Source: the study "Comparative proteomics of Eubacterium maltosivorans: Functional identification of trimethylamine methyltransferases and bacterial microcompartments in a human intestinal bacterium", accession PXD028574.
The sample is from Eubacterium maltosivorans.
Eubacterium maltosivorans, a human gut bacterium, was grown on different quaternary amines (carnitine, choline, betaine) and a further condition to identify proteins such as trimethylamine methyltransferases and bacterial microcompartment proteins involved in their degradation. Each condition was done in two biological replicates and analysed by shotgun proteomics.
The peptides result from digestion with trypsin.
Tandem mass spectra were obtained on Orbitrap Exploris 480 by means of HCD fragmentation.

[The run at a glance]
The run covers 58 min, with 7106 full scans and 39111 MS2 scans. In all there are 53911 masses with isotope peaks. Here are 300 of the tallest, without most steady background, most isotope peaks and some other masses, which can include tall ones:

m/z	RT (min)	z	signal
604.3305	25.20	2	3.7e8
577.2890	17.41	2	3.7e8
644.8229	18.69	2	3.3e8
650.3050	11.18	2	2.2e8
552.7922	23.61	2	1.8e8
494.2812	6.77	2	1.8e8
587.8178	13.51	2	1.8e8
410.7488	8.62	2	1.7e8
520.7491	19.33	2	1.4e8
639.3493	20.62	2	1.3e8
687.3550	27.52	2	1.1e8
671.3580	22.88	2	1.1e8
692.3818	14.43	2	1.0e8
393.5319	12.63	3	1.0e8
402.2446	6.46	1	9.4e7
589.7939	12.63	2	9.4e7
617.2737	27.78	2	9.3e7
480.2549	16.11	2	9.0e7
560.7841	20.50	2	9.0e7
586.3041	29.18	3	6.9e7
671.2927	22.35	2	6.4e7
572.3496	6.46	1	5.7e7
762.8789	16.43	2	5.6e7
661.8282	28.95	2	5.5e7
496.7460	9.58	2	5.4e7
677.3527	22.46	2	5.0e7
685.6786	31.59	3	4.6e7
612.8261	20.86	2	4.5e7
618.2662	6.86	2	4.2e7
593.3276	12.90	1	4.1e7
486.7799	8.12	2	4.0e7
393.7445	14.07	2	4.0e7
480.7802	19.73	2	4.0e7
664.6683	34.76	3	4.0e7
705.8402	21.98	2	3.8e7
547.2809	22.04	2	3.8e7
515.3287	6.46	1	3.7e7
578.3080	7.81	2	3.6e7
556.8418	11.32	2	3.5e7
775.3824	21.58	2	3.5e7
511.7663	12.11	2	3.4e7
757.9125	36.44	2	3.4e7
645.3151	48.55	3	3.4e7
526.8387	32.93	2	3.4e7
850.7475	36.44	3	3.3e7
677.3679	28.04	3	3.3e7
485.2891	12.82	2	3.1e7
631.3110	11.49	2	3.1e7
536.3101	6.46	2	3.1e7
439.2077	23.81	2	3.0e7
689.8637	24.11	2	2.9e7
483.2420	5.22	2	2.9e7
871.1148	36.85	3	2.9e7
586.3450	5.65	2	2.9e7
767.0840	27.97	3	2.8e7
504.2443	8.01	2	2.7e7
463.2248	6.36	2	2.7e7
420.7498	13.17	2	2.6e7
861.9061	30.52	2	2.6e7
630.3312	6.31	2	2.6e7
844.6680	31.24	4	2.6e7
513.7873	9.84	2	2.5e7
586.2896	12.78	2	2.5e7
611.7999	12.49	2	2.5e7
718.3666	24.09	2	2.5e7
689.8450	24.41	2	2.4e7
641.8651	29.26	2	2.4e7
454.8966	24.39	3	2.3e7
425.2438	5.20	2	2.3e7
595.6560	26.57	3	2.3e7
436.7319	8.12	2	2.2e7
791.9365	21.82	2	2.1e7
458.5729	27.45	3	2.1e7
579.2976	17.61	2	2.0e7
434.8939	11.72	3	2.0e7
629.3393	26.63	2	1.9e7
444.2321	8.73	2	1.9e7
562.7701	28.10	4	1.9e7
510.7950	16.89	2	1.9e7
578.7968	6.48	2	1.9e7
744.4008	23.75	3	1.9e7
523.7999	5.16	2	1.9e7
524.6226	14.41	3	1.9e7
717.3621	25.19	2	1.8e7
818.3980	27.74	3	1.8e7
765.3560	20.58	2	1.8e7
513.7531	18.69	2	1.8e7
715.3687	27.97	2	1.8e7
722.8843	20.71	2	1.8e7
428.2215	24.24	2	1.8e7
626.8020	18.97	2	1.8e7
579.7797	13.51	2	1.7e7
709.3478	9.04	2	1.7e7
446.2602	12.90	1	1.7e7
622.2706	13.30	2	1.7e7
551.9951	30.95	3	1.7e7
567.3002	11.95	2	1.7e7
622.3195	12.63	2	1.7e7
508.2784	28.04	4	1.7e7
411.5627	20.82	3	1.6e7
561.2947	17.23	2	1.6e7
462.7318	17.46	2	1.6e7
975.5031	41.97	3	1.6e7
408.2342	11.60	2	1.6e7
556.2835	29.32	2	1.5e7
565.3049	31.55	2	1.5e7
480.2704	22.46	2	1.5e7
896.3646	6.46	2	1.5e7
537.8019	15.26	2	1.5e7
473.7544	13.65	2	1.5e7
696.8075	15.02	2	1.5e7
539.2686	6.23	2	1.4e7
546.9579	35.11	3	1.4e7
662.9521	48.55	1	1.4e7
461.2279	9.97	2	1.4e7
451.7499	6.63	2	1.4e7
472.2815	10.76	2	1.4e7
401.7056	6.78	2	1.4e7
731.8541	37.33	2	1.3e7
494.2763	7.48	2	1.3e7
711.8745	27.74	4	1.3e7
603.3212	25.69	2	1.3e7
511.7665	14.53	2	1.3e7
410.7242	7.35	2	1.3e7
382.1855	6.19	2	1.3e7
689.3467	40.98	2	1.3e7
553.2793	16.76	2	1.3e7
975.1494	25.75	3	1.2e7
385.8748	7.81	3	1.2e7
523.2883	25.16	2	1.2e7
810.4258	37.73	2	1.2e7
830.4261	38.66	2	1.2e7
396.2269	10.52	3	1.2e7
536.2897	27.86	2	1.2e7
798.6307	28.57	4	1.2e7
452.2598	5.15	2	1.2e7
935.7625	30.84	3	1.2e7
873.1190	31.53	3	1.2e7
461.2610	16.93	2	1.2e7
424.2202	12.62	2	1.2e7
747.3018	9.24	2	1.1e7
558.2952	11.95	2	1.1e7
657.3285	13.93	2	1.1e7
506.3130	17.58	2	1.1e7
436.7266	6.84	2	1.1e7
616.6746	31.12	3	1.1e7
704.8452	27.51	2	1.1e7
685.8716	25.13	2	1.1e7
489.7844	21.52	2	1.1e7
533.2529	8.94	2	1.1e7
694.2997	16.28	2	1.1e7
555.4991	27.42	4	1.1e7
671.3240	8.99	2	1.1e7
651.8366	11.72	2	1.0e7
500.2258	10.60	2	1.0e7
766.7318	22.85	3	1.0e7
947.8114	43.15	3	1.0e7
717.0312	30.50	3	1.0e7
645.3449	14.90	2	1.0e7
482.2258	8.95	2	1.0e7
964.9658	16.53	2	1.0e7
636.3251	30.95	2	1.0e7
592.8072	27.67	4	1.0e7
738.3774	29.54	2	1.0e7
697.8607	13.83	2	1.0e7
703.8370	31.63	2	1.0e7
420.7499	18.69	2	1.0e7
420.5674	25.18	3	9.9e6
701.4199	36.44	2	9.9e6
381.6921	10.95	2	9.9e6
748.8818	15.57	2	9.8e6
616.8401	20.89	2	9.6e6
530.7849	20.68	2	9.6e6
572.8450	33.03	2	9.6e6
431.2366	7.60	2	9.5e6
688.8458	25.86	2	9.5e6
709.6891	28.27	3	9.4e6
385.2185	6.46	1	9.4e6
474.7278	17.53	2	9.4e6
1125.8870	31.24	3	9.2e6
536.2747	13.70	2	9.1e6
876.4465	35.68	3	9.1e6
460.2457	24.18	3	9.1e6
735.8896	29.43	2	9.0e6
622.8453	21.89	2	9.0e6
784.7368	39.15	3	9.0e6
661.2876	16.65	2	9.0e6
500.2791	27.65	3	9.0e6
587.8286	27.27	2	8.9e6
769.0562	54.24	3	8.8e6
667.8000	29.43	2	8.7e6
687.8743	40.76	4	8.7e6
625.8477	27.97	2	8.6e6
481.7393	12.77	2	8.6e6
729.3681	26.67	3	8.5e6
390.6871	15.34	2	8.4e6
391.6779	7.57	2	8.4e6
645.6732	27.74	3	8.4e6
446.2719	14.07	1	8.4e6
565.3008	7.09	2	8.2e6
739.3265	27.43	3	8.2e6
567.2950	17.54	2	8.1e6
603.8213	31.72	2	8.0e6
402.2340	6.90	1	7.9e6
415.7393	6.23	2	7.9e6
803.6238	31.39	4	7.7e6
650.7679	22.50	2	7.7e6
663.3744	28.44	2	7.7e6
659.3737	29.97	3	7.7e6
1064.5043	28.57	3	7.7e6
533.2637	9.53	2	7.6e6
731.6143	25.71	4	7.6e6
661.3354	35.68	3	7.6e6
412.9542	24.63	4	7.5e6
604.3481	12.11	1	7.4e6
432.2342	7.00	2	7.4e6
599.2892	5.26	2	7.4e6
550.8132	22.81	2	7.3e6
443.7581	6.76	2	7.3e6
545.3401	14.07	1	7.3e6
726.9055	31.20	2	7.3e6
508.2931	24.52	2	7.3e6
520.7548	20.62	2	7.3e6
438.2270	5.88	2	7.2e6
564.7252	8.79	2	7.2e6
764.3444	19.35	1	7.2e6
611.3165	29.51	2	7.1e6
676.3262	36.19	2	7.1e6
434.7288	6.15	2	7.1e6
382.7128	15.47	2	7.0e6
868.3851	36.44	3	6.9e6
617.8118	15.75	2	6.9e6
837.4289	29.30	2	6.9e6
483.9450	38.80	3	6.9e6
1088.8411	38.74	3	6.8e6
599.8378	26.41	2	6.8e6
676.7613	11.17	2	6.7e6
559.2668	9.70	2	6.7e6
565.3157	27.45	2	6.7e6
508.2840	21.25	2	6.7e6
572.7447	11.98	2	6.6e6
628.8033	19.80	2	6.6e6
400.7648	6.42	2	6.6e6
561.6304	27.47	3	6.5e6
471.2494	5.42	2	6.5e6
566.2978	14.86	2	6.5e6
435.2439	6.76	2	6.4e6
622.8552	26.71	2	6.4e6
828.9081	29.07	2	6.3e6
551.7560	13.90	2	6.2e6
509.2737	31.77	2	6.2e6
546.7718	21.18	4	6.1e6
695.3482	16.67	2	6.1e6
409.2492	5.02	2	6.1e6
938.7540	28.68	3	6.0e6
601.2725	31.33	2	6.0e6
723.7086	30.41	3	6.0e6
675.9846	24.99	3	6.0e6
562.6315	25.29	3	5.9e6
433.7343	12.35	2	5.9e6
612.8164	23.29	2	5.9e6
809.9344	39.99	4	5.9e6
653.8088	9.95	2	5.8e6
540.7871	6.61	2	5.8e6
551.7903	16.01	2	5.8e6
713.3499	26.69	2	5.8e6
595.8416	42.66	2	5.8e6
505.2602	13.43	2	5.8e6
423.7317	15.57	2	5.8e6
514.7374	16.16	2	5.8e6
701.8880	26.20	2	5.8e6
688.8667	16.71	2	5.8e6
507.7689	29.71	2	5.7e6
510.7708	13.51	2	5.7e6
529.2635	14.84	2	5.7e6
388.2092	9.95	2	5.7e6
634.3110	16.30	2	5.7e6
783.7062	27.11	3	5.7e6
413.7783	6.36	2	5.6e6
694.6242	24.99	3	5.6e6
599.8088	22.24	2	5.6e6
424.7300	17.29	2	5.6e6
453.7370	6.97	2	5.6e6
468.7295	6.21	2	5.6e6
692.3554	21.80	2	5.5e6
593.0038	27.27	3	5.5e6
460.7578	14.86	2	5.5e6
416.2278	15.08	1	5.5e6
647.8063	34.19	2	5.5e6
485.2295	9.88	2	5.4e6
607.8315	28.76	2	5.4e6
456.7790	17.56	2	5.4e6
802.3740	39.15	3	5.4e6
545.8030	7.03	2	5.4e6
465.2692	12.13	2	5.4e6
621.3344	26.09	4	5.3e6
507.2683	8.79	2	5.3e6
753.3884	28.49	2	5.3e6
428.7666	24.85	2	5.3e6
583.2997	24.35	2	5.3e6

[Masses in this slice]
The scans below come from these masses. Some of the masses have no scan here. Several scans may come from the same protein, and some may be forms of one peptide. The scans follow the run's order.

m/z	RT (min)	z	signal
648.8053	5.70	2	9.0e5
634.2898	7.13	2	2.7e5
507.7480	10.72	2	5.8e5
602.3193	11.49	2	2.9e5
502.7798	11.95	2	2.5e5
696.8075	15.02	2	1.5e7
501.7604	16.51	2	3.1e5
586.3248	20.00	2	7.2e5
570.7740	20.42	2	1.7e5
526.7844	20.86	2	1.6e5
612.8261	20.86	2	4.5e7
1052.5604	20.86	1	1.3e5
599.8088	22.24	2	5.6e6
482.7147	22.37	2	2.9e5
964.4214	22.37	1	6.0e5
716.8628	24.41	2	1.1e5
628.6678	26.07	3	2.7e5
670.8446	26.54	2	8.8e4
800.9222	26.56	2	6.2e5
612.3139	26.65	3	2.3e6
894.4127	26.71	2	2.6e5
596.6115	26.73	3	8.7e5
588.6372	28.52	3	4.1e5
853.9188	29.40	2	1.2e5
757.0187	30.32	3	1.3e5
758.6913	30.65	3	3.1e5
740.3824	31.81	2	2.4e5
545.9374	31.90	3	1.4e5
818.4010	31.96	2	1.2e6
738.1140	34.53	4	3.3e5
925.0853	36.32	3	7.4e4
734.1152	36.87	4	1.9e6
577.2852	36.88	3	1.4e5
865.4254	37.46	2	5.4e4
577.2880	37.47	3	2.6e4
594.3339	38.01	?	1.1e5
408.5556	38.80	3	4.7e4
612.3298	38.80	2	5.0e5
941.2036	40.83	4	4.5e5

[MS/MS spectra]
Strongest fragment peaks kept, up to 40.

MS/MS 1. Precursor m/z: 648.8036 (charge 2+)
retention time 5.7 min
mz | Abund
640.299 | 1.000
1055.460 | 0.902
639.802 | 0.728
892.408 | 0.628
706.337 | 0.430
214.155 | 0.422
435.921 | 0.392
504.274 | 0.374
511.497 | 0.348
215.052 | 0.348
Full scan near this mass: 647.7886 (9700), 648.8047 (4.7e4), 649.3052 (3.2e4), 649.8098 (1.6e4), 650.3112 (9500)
Suggested sequence: QLYGESDGKDGK
ID confidence: fairly confident, 90%
Other contenders: none in contention
Matched peaks:
- 504.27: y5
- 706.34: y7
- 892.41: y9
- 1055.46: y10
- 214.16: a2
- 639.80: precursor-H2O²⁺
- 640.30: precursor-NH3²⁺

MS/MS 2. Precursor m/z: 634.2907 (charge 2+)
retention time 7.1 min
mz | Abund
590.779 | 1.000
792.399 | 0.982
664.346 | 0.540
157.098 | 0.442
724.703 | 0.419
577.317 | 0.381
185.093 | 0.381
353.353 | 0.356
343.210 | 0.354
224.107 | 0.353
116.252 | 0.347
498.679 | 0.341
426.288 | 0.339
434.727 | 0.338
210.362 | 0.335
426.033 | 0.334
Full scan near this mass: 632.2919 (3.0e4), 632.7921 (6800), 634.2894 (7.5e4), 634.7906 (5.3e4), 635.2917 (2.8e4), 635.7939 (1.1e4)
Suggested sequence: SPGSM[Oxidation]GASAYPAR
ID confidence: confident, 99%
Other contenders: none in contention
Matched peaks:
- 343.21: y3
- 577.32: y5
- 664.35: y6
- 792.40: y8
- 590.78: y12²⁺
- 185.09: b2
- 224.11: b3-H2O
- 157.10: a2

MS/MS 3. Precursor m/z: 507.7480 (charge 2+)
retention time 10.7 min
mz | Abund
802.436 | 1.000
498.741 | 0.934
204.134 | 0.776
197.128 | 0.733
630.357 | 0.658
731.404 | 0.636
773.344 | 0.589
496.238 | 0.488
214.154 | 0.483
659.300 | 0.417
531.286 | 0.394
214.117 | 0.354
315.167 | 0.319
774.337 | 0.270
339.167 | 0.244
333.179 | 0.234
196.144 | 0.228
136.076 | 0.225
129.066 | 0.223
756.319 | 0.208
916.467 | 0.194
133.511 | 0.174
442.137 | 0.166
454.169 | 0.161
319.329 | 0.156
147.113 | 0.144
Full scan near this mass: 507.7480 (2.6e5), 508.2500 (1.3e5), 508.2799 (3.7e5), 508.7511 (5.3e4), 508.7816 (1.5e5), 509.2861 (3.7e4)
Suggested sequence: QINYYEGK
ID confidence: confident, 99%
Other contenders: none in contention
Matched peaks:
- 147.11: y1
- 204.13: y2
- 333.18: y3
- 496.24: y4
- 659.30: y5
- 773.34: y6
- 315.17: y3-H2O
- 756.32: y6-NH3
- 339.17: b3-NH3
- 214.15: a2
- 498.74: precursor-H2O²⁺
- 136.08: Y immonium
Probable co-eluting peptide: VNATVENIR/2 at m/z 508.28, with b2 214.12, y4 531.29, y5 630.36, y6 731.40, y7 802.44

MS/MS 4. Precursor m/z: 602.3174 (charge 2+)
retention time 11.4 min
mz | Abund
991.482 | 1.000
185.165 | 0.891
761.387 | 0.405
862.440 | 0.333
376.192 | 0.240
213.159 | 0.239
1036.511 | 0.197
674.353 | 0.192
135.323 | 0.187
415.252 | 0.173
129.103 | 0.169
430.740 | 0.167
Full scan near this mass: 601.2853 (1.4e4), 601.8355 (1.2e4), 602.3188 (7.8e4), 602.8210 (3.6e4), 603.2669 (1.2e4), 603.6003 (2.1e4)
Suggested sequence: VIETSNALSGGR
ID confidence: fairly confident, 90%
Other contenders: none in contention
Matched peaks:
- 376.19: y4
- 674.35: y7
- 761.39: y8
- 862.44: y9
- 991.48: y10
- 213.16: b2
- 185.17: a2

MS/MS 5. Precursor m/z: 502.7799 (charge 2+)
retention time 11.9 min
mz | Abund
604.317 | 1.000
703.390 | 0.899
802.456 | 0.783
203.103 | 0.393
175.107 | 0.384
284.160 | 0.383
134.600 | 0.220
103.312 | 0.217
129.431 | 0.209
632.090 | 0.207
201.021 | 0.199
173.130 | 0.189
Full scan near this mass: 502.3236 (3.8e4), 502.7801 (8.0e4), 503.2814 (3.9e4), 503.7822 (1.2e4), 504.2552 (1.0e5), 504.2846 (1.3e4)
Suggested sequence: TTVVWDRK
ID confidence: fairly confident, 85%
Other contenders: none in contention
Matched peaks:
- 604.32: y4
- 703.39: y5
- 802.46: y6
- 203.10: b2
- 284.16: b3-H2O
- 175.11: a2

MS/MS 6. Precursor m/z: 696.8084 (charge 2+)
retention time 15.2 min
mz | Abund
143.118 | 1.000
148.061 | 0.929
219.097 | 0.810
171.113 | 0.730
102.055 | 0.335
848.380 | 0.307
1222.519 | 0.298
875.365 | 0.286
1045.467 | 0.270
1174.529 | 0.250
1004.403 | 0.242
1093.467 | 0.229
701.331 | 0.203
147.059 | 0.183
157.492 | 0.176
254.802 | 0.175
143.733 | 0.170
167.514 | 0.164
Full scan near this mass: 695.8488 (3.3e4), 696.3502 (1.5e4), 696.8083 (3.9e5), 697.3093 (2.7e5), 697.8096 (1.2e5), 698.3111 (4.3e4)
Suggested sequence: AVEC[Propionamide]AKGWEEAE
ID confidence: leaning, 75%
Other contenders: none in contention
Matched peaks:
- 148.06: y1
- 219.10: y2
- 848.38: y7
- 1093.47: y9
- 1222.52: y10
- 171.11: b2
- 1045.47: b9
- 1174.53: b10
- 143.12: a2
- 102.06: E immonium

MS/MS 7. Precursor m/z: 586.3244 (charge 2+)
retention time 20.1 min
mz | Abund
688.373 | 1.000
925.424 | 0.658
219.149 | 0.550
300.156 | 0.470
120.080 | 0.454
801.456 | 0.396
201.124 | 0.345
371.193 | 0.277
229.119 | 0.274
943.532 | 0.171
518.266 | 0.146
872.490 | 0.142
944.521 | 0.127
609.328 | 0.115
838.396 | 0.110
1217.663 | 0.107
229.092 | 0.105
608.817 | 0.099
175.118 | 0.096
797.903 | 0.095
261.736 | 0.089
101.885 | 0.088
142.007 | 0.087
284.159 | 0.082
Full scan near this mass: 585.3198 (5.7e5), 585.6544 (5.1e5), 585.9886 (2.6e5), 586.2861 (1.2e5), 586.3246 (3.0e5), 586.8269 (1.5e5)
Suggested sequence: DIAAIGITNQR
ID confidence: confident, 99%
Other contenders: none in contention
Matched peaks:
- 175.12: y1
- 518.27: y4
- 688.37: y6
- 801.46: y7
- 872.49: y8
- 943.53: y9
- 229.12: b2
- 300.16: b3
- 371.19: b4
- 201.12: a2

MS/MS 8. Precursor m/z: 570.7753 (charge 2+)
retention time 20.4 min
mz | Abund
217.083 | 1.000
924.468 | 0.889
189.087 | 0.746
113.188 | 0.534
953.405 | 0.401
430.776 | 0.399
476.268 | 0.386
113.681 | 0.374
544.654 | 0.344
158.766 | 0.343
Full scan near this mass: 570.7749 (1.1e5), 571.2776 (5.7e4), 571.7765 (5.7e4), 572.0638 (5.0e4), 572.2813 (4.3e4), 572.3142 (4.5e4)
Suggested sequence: SEGYDITDLK
ID confidence: tentative, 60%
Other contenders: none in contention
Matched peaks:
- 476.27: y4
- 924.47: y8
- 217.08: b2
- 189.09: a2

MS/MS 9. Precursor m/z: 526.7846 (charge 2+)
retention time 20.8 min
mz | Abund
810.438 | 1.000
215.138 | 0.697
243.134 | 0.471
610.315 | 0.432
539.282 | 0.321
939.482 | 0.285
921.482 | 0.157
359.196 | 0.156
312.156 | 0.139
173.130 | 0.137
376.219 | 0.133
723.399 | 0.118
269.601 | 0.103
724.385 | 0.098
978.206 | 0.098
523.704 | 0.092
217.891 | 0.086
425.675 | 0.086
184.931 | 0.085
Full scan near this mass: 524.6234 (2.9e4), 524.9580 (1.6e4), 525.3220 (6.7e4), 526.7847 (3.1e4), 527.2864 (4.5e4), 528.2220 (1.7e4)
Suggested sequence: LESLAYQTK
ID confidence: confident, 99%
Other contenders: none in contention
Matched peaks:
- 376.22: y3
- 539.28: y4
- 610.32: y5
- 723.40: y6
- 810.44: y7
- 939.48: y8
- 243.13: b2
- 359.20: y3-NH3
- 921.48: y8-H2O
- 312.16: b3-H2O
- 215.14: a2

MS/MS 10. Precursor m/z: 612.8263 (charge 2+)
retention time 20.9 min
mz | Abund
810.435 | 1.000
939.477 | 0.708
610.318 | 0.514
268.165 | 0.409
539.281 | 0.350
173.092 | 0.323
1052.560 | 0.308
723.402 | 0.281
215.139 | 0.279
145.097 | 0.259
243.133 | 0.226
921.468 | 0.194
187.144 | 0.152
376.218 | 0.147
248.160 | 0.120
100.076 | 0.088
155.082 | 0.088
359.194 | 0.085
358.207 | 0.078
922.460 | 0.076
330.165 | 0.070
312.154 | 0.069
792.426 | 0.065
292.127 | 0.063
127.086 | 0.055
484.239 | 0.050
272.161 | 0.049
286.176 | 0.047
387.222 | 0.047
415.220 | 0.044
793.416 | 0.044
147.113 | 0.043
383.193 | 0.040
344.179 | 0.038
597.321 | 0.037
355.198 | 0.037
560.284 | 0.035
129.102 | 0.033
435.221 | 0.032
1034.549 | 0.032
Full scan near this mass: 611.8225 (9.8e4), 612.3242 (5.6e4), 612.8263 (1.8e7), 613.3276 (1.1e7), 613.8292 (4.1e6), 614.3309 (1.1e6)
Against scan 9, the neutral mass is about 172.08 Da heavier. The two peak together, so the shorter may have broken off the longer in the ion source. Recurring here: scan 9's y3, y4, y5, y6, y7 and y8. Moved by the same mass: scan 9's b2 to 415.22 (b4 here).
Suggested sequence: ATLESLAYQTK
ID confidence: confident, 99%
Other contenders: none in contention
Matched peaks:
- 147.11: y1
- 248.16: y2
- 376.22: y3
- 539.28: y4
- 610.32: y5
- 723.40: y6
- 810.44: y7
- 939.48: y8
- 1052.56: y9
- 173.09: b2
- 286.18: b3
- 415.22: b4
- 129.10: y1-H2O
- 358.21: y3-H2O
- 359.19: y3-NH3
- 792.43: y7-H2O
- 921.47: y8-H2O
- 1034.55: y9-H2O
- 155.08: b2-H2O
- 268.17: b3-H2O
- 484.24: b5-H2O
- 597.32: b6-H2O
- 145.10: a2
- 387.22: a4
- 187.14: int. TL-CO
- 215.14: int. TL
- 243.13: int. LE
- 272.16: int. SLA
- 292.13: int. YQ
- 312.15: int. LES-H2O
- 330.17: int. LES
- 344.18: int. TLE
- 435.22: int. SLAY

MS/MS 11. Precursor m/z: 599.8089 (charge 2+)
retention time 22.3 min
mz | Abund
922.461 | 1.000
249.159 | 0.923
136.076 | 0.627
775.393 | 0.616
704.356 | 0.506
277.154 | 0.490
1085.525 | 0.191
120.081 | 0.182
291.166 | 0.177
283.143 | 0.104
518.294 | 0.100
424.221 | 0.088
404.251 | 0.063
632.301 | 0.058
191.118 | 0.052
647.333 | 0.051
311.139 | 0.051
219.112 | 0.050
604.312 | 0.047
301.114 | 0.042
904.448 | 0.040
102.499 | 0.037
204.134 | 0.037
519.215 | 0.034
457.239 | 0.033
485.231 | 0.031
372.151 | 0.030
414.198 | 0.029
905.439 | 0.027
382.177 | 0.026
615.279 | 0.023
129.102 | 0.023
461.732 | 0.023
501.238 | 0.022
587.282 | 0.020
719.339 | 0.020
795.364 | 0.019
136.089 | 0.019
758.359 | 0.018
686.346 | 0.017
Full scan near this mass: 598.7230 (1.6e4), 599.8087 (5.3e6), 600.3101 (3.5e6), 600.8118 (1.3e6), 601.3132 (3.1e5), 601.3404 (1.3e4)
Suggested sequence: IYFAGENISGK
ID confidence: confident, 99%
Other contenders: none in contention
Matched peaks:
- 204.13: y2
- 291.17: y3
- 404.25: y4
- 518.29: y5
- 647.33: y6
- 704.36: y7
- 775.39: y8
- 922.46: y9
- 461.73: y9²⁺
- 1085.53: y10
- 277.15: b2
- 424.22: b3
- 795.36: b7
- 129.10: y1-H2O
- 686.35: y7-H2O
- 758.36: y8-NH3
- 904.45: y9-H2O
- 905.44: y9-NH3
- 249.16: a2
- 191.12: int. FA-CO
- 219.11: int. FA
- 283.14: int. YF-CO
- 301.11: int. GEN
- 311.14: int. YF
- 372.15: int. AGEN
- 382.18: int. YFA
- 414.20: int. GENI
- 120.08: F immonium
- 136.08: Y immonium

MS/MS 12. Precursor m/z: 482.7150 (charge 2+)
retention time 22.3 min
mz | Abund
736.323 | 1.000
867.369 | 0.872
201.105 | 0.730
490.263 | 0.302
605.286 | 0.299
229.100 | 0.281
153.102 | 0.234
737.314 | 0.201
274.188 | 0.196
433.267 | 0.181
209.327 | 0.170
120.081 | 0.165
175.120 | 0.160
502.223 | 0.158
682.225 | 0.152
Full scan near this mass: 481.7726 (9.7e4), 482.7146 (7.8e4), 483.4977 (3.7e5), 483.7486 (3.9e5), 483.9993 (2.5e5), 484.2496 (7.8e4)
Suggested sequence: PMMDSEVR
ID confidence: confident, 99%
Other contenders: none in contention
Matched peaks:
- 175.12: y1
- 274.19: y2
- 490.26: y4
- 605.29: y5
- 736.32: y6
- 867.37: y7
- 229.10: b2
- 201.11: a2

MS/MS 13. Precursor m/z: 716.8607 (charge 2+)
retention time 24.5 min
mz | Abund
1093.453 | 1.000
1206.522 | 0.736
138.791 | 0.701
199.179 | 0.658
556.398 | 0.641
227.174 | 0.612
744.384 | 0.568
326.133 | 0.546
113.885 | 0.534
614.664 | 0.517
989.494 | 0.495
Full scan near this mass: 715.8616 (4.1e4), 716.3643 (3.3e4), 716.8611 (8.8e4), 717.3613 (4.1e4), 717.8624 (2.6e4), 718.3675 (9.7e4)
Suggested sequence: LIIGGDEESGTWR
ID confidence: tentative, 60%
Other contenders: none in contention
Matched peaks:
- 1093.45: y10
- 1206.52: y11
- 227.17: b2
- 199.18: a2

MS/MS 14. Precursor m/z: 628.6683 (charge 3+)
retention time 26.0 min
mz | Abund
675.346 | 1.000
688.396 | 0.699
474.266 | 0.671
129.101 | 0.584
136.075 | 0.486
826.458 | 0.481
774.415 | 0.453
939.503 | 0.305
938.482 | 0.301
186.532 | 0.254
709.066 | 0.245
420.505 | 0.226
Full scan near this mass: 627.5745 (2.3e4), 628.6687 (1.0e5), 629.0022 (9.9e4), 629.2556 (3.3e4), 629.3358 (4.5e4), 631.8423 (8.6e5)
Suggested sequence: KFGGADVVATSYTLAQGAK
ID confidence: fairly confident, 90%
Other contenders: none in contention
Matched peaks:
- 474.27: y5
- 688.40: y7
- 938.48: y9
- 675.35: b7
- 774.42: b8
- 129.10: y1-H2O
- 136.08: Y immonium

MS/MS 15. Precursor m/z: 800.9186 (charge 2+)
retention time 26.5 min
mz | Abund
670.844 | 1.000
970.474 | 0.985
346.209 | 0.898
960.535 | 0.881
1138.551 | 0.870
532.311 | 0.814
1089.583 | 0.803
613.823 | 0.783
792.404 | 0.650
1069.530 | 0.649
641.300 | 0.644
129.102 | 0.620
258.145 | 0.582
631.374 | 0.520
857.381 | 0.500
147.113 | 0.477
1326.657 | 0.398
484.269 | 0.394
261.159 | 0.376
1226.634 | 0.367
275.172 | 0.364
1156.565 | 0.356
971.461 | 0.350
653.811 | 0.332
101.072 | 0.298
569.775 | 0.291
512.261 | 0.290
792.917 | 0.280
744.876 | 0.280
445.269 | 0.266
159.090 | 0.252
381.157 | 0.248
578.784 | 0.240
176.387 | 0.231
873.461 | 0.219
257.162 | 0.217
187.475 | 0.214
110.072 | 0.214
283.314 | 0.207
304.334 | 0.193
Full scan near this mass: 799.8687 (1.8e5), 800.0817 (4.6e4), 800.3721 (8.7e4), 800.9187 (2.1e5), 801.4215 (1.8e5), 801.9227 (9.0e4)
Suggested sequence: LFNHESEIVSVAQK
ID confidence: confident, 99%
Other contenders: none in contention
Matched peaks:
- 147.11: y1
- 275.17: y2
- 346.21: y3
- 532.31: y5
- 631.37: y6
- 960.54: y9
- 1089.58: y10
- 1226.63: y11
- 613.82: y11²⁺
- 670.84: y12²⁺
- 261.16: b2
- 512.26: b4
- 641.30: b5
- 857.38: b7
- 970.47: b8
- 1069.53: b9
- 1156.57: b10
- 578.78: b10²⁺
- 1326.66: b12
- 129.10: y1-H2O
- 257.16: y2-H2O
- 258.15: y2-NH3
- 1138.55: b10-H2O
- 569.78: b10-H2O²⁺
- 484.27: a4
- 792.40: precursor-NH3²⁺
- 101.07: Q immonium
- 110.07: H immonium

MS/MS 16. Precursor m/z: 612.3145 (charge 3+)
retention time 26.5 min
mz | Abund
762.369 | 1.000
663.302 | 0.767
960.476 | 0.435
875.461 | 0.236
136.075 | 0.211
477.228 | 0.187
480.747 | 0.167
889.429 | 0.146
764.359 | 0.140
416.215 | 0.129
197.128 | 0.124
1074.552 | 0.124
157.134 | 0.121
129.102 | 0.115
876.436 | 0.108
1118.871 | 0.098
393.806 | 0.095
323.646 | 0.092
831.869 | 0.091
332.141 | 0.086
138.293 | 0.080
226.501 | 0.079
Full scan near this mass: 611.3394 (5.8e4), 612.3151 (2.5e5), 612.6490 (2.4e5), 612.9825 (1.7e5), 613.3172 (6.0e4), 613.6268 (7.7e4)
Suggested sequence: KTGEPVYNAIVWQC[Propionamide]R
ID confidence: tentative, 40%
Other contenders: none in contention
Matched peaks:
- 477.23: y3
- 663.30: y4
- 762.37: y5
- 875.46: y6
- 416.22: b4
- 889.43: b8
- 960.48: b9
- 480.75: b9²⁺
- 332.14: y2-NH3
- 323.65: y4-NH3²⁺
- 197.13: int. PV
- 136.08: Y immonium

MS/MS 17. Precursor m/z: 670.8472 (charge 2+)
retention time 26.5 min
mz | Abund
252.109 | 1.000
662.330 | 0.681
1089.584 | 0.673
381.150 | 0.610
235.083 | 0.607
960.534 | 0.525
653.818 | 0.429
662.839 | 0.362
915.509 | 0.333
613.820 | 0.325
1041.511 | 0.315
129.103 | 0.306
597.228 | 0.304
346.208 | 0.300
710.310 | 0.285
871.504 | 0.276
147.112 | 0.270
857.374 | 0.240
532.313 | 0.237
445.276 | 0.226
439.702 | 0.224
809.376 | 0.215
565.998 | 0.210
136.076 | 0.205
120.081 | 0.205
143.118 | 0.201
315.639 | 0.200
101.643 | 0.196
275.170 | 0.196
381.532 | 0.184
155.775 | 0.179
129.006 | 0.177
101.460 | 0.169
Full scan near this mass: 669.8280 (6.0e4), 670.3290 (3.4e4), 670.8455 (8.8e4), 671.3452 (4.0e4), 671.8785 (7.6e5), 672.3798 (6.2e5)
Compared with scan 15, this peptide measures about 260.14 Da lighter. The two peak together, so the shorter may have broken off the longer in the ion source. Recurring here: that scan's y1, y2, y3, y5, y9, y10 and y11²⁺. Shifted by that mass: that scan's b5 to 381.15 (b3 here), b7 to 597.23 (b5 here), b9 to 809.38 (b7 here).
Suggested sequence: NHESEIVSVAQK
ID confidence: fairly confident, 90%
Other contenders: none in contention
Matched peaks:
- 147.11: y1
- 275.17: y2
- 346.21: y3
- 445.28: y4
- 532.31: y5
- 960.53: y9
- 1089.58: y10
- 613.82: y11²⁺
- 252.11: b2
- 381.15: b3
- 597.23: b5
- 710.31: b6
- 809.38: b7
- 129.10: y1-H2O
- 235.08: b2-NH3
- 439.70: b8-H2O²⁺
- 662.33: precursor-NH3²⁺

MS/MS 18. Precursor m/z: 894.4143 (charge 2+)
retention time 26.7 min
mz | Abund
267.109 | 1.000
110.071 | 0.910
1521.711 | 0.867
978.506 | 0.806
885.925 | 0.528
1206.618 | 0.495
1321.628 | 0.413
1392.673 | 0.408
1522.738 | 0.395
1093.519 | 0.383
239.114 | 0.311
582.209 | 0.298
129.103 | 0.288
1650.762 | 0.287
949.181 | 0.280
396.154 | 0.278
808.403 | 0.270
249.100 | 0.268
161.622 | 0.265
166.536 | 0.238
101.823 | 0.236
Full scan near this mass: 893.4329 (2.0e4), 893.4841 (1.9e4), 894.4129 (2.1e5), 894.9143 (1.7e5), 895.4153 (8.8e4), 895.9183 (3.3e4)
Suggested sequence: HEEADLDGLNYLENR
ID confidence: confident, 99%
Other contenders: none in contention
Matched peaks:
- 808.40: y6
- 978.51: y8
- 1093.52: y9
- 1206.62: y10
- 1321.63: y11
- 1392.67: y12
- 1521.71: y13
- 1650.76: y14
- 267.11: b2
- 396.15: b3
- 582.21: b5
- 249.10: b2-H2O
- 239.11: a2
- 110.07: H immonium

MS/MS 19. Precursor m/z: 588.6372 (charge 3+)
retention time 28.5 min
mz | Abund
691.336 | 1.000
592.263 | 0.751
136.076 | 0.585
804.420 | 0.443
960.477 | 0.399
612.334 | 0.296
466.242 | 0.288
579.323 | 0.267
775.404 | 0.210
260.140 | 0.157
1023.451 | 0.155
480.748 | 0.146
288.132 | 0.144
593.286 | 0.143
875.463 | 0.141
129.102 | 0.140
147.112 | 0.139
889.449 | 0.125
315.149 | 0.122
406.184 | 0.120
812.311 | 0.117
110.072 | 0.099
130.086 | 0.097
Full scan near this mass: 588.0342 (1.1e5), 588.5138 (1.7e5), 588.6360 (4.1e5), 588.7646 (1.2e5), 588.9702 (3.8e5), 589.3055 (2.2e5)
Suggested sequence: KTGEPVYNAIVWQCR
ID confidence: confident, 99%
Other contenders: none in contention
Matched peaks:
- 406.18: y3
- 592.26: y4
- 691.34: y5
- 804.42: y6
- 875.46: y7
- 612.33: b6
- 775.40: b7
- 889.45: b8
- 960.48: b9
- 480.75: b9²⁺
- 136.08: Y immonium

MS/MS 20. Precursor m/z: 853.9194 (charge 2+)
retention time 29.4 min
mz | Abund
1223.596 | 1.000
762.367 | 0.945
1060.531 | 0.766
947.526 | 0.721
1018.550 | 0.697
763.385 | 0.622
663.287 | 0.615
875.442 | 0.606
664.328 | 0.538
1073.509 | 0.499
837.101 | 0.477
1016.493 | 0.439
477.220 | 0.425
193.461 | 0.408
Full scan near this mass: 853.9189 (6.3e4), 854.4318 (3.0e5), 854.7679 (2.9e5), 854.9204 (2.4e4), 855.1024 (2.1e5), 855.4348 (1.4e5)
Suggested sequence: TGEPVYNAIVWQC[Propionamide]R
ID confidence: tentative, 40%
Other contenders: none in contention
Matched peaks:
- 477.22: y3
- 762.37: y5
- 875.44: y6
- 1060.53: y8
- 1223.60: y9

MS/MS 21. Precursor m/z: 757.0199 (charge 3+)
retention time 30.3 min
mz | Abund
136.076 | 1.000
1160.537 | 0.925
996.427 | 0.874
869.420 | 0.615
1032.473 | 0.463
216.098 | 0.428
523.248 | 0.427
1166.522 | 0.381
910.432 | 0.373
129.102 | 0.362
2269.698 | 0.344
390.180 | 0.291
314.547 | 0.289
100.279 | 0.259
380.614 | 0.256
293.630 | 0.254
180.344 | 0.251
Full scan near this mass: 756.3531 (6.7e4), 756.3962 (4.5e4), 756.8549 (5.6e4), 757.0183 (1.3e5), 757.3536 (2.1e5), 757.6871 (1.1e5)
Suggested sequence: SIRFDYSYAGLSQEEFDNK
ID confidence: fairly confident, 90%
Other contenders: none in contention
Matched peaks:
- 523.25: y4
- 996.43: y8
- 1166.52: y10
- 869.42: b7
- 1032.47: b8
- 1160.54: b10
- 129.10: y1-H2O
- 216.10: int. SQ
- 136.08: Y immonium

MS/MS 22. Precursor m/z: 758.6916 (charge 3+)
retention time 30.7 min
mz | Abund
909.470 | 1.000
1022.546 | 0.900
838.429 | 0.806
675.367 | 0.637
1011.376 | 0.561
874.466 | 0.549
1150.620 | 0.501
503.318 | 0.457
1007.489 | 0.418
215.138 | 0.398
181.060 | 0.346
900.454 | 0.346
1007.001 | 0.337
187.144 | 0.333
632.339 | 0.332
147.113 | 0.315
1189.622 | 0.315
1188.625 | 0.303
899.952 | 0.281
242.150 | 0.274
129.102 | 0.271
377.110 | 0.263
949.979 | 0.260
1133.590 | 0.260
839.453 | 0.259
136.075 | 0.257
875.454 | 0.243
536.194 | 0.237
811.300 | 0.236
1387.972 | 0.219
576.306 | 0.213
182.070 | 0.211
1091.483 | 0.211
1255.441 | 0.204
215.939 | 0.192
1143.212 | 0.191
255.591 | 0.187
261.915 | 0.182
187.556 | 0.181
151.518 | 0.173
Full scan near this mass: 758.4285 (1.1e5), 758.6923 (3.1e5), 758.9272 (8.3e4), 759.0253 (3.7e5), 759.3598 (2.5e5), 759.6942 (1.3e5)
Suggested sequence: NM[Oxidation]DVDGYEAIQLAYGDVKEK
ID confidence: confident, 99%
Other contenders: none in contention
Matched peaks:
- 147.11: y1
- 503.32: y4
- 675.37: y6
- 838.43: y7
- 909.47: y8
- 1022.55: y9
- 1150.62: y10
- 632.34: y11²⁺
- 899.95: y16²⁺
- 1007.00: y18²⁺
- 377.11: b3
- 811.30: b7
- 1011.38: b9
- 129.10: y1-H2O
- 1133.59: y10-NH3
- 242.15: int. IQ
- 136.08: Y immonium
- 900.45: y16²⁺ iso1

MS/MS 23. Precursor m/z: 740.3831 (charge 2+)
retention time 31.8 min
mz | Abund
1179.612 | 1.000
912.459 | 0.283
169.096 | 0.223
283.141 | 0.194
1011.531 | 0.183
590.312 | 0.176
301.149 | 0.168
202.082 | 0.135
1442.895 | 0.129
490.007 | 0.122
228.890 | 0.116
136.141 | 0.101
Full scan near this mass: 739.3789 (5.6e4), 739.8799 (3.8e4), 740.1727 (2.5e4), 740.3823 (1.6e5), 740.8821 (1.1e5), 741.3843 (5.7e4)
Suggested sequence: NSVPAVGFSIGFER
ID confidence: fairly confident, 90%
Other contenders: none in contention
Matched peaks:
- 912.46: y8
- 1011.53: y9
- 1179.61: y11
- 590.31: y11²⁺
- 202.08: b2
- 301.15: b3
- 283.14: b3-H2O
- 169.10: int. PA

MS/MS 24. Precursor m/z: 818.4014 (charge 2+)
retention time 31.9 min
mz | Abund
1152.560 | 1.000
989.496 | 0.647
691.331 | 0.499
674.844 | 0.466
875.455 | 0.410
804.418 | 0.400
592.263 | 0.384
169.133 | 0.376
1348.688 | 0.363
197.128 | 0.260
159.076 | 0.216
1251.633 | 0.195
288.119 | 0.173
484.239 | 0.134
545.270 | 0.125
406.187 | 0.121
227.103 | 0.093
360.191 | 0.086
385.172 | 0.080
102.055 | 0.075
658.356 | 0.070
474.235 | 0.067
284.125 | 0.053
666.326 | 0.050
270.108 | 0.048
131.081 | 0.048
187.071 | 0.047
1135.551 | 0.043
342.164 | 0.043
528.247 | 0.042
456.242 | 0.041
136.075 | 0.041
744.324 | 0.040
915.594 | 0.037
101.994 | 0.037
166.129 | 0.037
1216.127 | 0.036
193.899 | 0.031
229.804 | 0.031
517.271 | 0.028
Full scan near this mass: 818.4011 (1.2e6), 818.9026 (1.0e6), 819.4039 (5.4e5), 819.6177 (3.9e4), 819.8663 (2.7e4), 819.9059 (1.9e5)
Against scan 19, this peptide measures about 128.10 Da lighter. The peaks in common include that scan's y3, y4, y5, y6 and y7. Moved by the same mass: scan 19's b6 to 484.24 (b5 here).
Suggested sequence: TGEPVYNAIVWQCR
ID confidence: confident, 99%
Other contenders: none in contention
Matched peaks:
- 406.19: y3
- 592.26: y4
- 691.33: y5
- 804.42: y6
- 875.46: y7
- 989.50: y8
- 1152.56: y9
- 1251.63: y10
- 1348.69: y11
- 674.84: y11²⁺
- 159.08: b2
- 288.12: b3
- 385.17: b4
- 484.24: b5
- 666.33: y11-NH3²⁺
- 270.11: b3-H2O
- 744.32: b7-NH3
- 131.08: a2
- 456.24: a5
- 169.13: int. PV-CO
- 187.07: int. GE
- 197.13: int. PV
- 227.10: int. EP
- 284.13: int. GEP
- 360.19: int. PVY
- 474.24: int. PVYN
- 545.27: int. PVYNA
- 658.36: int. PVYNAI
- 102.06: E immonium
- 136.08: Y immonium

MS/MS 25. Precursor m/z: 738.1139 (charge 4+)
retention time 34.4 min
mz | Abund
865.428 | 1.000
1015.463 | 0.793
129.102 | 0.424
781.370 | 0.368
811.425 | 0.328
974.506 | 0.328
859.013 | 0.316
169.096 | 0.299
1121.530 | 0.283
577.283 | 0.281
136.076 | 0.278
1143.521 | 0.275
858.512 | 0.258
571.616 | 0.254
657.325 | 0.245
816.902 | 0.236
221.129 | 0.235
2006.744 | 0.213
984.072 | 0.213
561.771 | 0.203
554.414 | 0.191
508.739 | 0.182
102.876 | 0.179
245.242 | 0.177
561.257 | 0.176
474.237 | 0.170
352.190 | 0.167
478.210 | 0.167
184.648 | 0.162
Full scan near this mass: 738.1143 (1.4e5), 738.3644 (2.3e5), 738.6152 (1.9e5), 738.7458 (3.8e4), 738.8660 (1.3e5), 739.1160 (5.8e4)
Suggested sequence: KVPDTNGVYM[Oxidation]VPAFTGLGAPHWDAYAR
ID confidence: fairly confident, 90%
Other contenders: none in contention
Matched peaks:
- 781.37: y6
- 1015.46: y8
- 1143.52: y10
- 657.33: y12²⁺
- 816.90: y15²⁺
- 865.43: y16²⁺
- 577.28: y16³⁺
- 811.43: b8
- 974.51: b9
- 1121.53: b10
- 169.10: int. PA
- 474.24: int. PAFTG
- 136.08: Y immonium

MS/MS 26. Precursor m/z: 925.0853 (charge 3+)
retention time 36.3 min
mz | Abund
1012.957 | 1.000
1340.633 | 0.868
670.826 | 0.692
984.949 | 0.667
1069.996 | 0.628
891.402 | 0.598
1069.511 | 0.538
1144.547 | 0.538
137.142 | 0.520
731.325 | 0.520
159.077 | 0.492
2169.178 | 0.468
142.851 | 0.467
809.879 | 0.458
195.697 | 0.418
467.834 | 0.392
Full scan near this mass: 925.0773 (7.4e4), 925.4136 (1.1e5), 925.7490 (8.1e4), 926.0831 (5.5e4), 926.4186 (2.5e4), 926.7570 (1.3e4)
Suggested sequence: TGAGSDFLGWYDYPVAYDKEEYAR
ID confidence: fairly confident, 90%
Other contenders: none in contention
Matched peaks:
- 1144.55: y9
- 1340.63: y11
- 670.83: y11²⁺
- 809.88: y13²⁺
- 891.40: y14²⁺
- 1012.96: y16²⁺
- 1069.51: y17²⁺
- 159.08: b2
- 731.33: b8-H2O

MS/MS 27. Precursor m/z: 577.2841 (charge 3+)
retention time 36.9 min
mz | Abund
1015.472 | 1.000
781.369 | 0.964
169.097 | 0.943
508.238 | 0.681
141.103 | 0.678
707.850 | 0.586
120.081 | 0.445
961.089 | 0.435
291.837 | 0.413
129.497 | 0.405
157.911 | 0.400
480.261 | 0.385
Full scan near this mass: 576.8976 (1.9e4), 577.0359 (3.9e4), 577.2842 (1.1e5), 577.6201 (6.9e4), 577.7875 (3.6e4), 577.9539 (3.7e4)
Suggested sequence: PAFTGLGAPHWDAYAR
ID confidence: fairly confident, 90%
Other contenders: none in contention
Matched peaks:
- 480.26: y4
- 781.37: y6
- 1015.47: y8
- 508.24: y8²⁺
- 707.85: y13²⁺
- 169.10: b2
- 141.10: a2
- 120.08: F immonium

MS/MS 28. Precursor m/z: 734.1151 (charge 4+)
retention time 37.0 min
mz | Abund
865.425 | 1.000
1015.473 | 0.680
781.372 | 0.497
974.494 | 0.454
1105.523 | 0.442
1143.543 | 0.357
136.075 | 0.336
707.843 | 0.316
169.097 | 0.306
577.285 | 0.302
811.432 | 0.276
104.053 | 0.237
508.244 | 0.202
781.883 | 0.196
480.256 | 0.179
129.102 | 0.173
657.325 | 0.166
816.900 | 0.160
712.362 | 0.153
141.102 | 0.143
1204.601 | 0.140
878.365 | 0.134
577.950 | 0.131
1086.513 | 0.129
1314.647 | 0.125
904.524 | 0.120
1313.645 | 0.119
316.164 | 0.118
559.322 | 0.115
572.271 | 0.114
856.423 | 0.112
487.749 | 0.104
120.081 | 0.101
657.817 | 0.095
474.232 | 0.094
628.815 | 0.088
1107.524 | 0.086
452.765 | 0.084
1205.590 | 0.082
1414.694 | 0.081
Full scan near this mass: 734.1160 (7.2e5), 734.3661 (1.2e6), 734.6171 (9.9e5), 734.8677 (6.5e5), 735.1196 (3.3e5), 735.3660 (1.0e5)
Compared with scan 25, the neutral mass is about 16.00 Da lighter. The peaks in common include that scan's b9, y6, y8, y10, y12²⁺, y15²⁺, y16²⁺ and y16³⁺. Moved by the same mass: scan 25's b10 to 1105.52.
Suggested sequence: KVPDTNGVYMVPAFTGLGAPHWDAYAR
ID confidence: confident, 99%
Other contenders: none in contention
Matched peaks:
- 480.26: y4
- 781.37: y6
- 1015.47: y8
- 508.24: y8²⁺
- 1086.51: y9
- 1143.54: y10
- 572.27: y10²⁺
- 628.82: y11²⁺
- 1313.65: y12
- 657.33: y12²⁺
- 1414.69: y13
- 707.84: y13²⁺
- 816.90: y15²⁺
- 865.43: y16²⁺
- 577.29: y16³⁺
- 712.36: b7
- 811.43: b8
- 974.49: b9
- 487.75: b9²⁺
- 1105.52: b10
- 1204.60: b11
- 856.42: y16-H2O²⁺
- 141.10: int. PA-CO
- 169.10: int. PA
- 316.16: int. PAF
- 474.23: int. PAFTG
- 104.05: M immonium
- 120.08: F immonium
- 136.08: Y immonium
- 1314.65: y12 iso1

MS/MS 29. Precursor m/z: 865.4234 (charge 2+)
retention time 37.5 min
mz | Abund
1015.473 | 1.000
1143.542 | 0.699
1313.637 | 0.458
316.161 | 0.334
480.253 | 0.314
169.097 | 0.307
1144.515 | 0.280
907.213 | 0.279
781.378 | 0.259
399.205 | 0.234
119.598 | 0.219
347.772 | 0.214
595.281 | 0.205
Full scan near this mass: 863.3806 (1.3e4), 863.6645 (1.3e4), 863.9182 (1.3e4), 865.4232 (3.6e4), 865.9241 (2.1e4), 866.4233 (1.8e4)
Same neutral mass as scan 27, in a different charge state. Recurring here: scan 27's b2, y4, y6 and y8.
Suggested sequence: PAFTGLGAPHWDAYAR
ID confidence: confident, 99%
Other contenders: none in contention
Matched peaks:
- 480.25: y4
- 595.28: y5
- 781.38: y6
- 1015.47: y8
- 1143.54: y10
- 1313.64: y12
- 169.10: b2
- 316.16: b3
- 399.21: b4-H2O

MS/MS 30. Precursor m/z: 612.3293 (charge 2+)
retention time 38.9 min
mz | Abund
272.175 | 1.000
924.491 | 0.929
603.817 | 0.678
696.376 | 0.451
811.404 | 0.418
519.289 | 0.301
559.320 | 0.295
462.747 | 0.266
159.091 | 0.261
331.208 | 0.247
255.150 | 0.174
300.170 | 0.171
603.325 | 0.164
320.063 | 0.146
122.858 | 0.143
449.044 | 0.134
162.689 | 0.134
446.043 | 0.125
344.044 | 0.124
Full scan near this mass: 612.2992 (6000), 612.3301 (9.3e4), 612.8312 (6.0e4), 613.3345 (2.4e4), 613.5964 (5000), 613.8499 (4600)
Suggested sequence: WILDHVEGVR
ID confidence: confident, 99%
Other contenders: none in contention
Matched peaks:
- 331.21: y3
- 559.32: y5
- 696.38: y6
- 811.40: y7
- 924.49: y8
- 462.75: y8²⁺
- 519.29: y9²⁺
- 300.17: b2
- 272.18: a2
- 603.33: precursor-H2O²⁺
- 603.82: precursor-NH3²⁺
- 159.09: W immonium

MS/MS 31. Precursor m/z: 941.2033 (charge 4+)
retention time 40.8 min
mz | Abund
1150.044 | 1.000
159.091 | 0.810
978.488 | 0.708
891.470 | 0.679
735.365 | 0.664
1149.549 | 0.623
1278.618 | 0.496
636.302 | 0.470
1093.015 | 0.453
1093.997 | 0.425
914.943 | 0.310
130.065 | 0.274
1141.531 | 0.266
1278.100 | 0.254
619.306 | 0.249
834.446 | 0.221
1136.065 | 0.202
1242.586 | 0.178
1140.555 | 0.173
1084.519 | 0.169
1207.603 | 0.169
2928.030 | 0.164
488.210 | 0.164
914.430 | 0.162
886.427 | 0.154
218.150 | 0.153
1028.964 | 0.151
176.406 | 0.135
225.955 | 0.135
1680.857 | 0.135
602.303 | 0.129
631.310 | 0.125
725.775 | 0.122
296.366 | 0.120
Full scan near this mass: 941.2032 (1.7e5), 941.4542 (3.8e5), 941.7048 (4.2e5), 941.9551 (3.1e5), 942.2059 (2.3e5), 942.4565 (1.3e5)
Suggested sequence: EFTQIYPKPGWVEHDPMEIWATQSGVVSEAMAK
ID confidence: fairly confident, 90%
Other contenders: none in contention
Matched peaks:
- 218.15: y2
- 636.30: y6
- 735.37: y7
- 834.45: y8
- 891.47: y9
- 978.49: y10
- 1207.60: y12
- 1278.62: y13
- 1094.00: y20²⁺
- 619.31: b5
- 914.43: b15²⁺
- 1093.02: b18²⁺
- 1149.55: b19²⁺
- 1242.59: b20²⁺
- 1278.10: b21²⁺
- 631.31: y13-NH3²⁺
- 1150.04: y21-NH3²⁺
- 488.21: b4-H2O
- 1140.56: b19-H2O²⁺
- 159.09: W immonium

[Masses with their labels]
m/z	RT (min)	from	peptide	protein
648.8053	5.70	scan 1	QLYGESDGKDGK	pgi
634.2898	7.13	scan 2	SPGSM[Oxidation]GASAYPAR	rplC
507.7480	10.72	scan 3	QINYYEGK	hisS
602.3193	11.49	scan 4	VIETSNALSGGR	hisS
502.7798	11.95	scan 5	TTVVWDRK	glpK
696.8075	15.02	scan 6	AVEC[Propionamide]AKGWEEAE (uncertain)	glpK, if the peptide is right
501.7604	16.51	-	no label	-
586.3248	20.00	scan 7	DIAAIGITNQR	glpK
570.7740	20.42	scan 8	SEGYDITDLK (uncertain)	RpiB/LacA/LacB family sugar-phosphate isomerase (A0A4P9CAJ9), if the peptide is right
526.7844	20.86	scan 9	LESLAYQTK	glpK
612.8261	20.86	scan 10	ATLESLAYQTK	glpK
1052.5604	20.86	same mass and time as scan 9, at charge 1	LESLAYQTK	glpK
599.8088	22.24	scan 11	IYFAGENISGK	pgi
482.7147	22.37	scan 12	PMMDSEVR	glpK
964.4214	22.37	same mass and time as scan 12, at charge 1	PMMDSEVR	glpK
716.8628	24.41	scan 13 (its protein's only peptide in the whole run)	LIIGGDEESGTWR (uncertain)	Xaa-His dipeptidase (A0A4P9C6D1), if the peptide is right (rests on one peptide)
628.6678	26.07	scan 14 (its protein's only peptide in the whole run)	KFGGADVVATSYTLAQGAK	Electron transfer flavoprotein small subunit (A0A4P9C478) (rests on one peptide)
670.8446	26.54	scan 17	NHESEIVSVAQK	glpK
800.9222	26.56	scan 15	LFNHESEIVSVAQK	glpK
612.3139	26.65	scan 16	KTGEPVYNAIVWQC[Propionamide]R (only a guess)	glpK, if the peptide is right
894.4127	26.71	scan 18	HEEADLDGLNYLENR	pgi
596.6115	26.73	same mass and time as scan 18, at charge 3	HEEADLDGLNYLENR	pgi
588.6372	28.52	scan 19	KTGEPVYNAIVWQCR	glpK
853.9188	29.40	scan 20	TGEPVYNAIVWQC[Propionamide]R (only a guess)	glpK, if the peptide is right
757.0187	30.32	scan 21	SIRFDYSYAGLSQEEFDNK	pgi
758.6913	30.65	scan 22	NM[Oxidation]DVDGYEAIQLAYGDVKEK	rplC
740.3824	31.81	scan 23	NSVPAVGFSIGFER	hisS
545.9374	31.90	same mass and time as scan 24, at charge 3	TGEPVYNAIVWQCR	glpK
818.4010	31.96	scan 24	TGEPVYNAIVWQCR	glpK
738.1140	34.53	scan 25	KVPDTNGVYM[Oxidation]VPAFTGLGAPHWDAYAR	glpK
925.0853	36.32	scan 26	TGAGSDFLGWYDYPVAYDKEEYAR	pgi
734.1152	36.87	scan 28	KVPDTNGVYMVPAFTGLGAPHWDAYAR	glpK
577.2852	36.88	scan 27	PAFTGLGAPHWDAYAR	glpK
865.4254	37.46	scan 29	PAFTGLGAPHWDAYAR	glpK
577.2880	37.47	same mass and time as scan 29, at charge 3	PAFTGLGAPHWDAYAR	glpK
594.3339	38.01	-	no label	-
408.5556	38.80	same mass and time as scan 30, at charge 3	WILDHVEGVR	glpK
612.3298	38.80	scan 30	WILDHVEGVR	glpK
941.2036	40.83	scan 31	EFTQIYPKPGWVEHDPMEIWATQSGVVSEAMAK	glpK

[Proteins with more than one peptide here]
- Scans 1, 11, 18, 21 and 26: 5 peptides of Glucose-6-phosphate isomerase (pgi, A0A4V1GLI7). These scans cover residues 2-20, 35-58, 108-118, 281-292 and 337-351 of its 446 residues.
- Scans 2 and 22: 2 peptides of Large ribosomal subunit protein uL3 (rplC, A0A4P9C888). These scans cover residues 40-59 and 142-154 of its 209 residues.
- Scans 3, 4 and 23: 3 peptides of Histidine--tRNA ligase (hisS, A0A4P9C898). These scans cover residues 256-267, 315-328 and 387-394 of its 411 residues.
- Scans 5, 7, 9, 10, 12, 15, 17, 19, 24, 25, 27, 28, 29, 30 and 31: 13 peptides of Glycerol kinase (glpK, A0A4P9C9B7). These scans cover residues 20-66, 73-83, 85-106, 144-153, 333-359, 377-387 and 470-477 of its 498 residues. Scans 6, 16 and 20 may belong here too.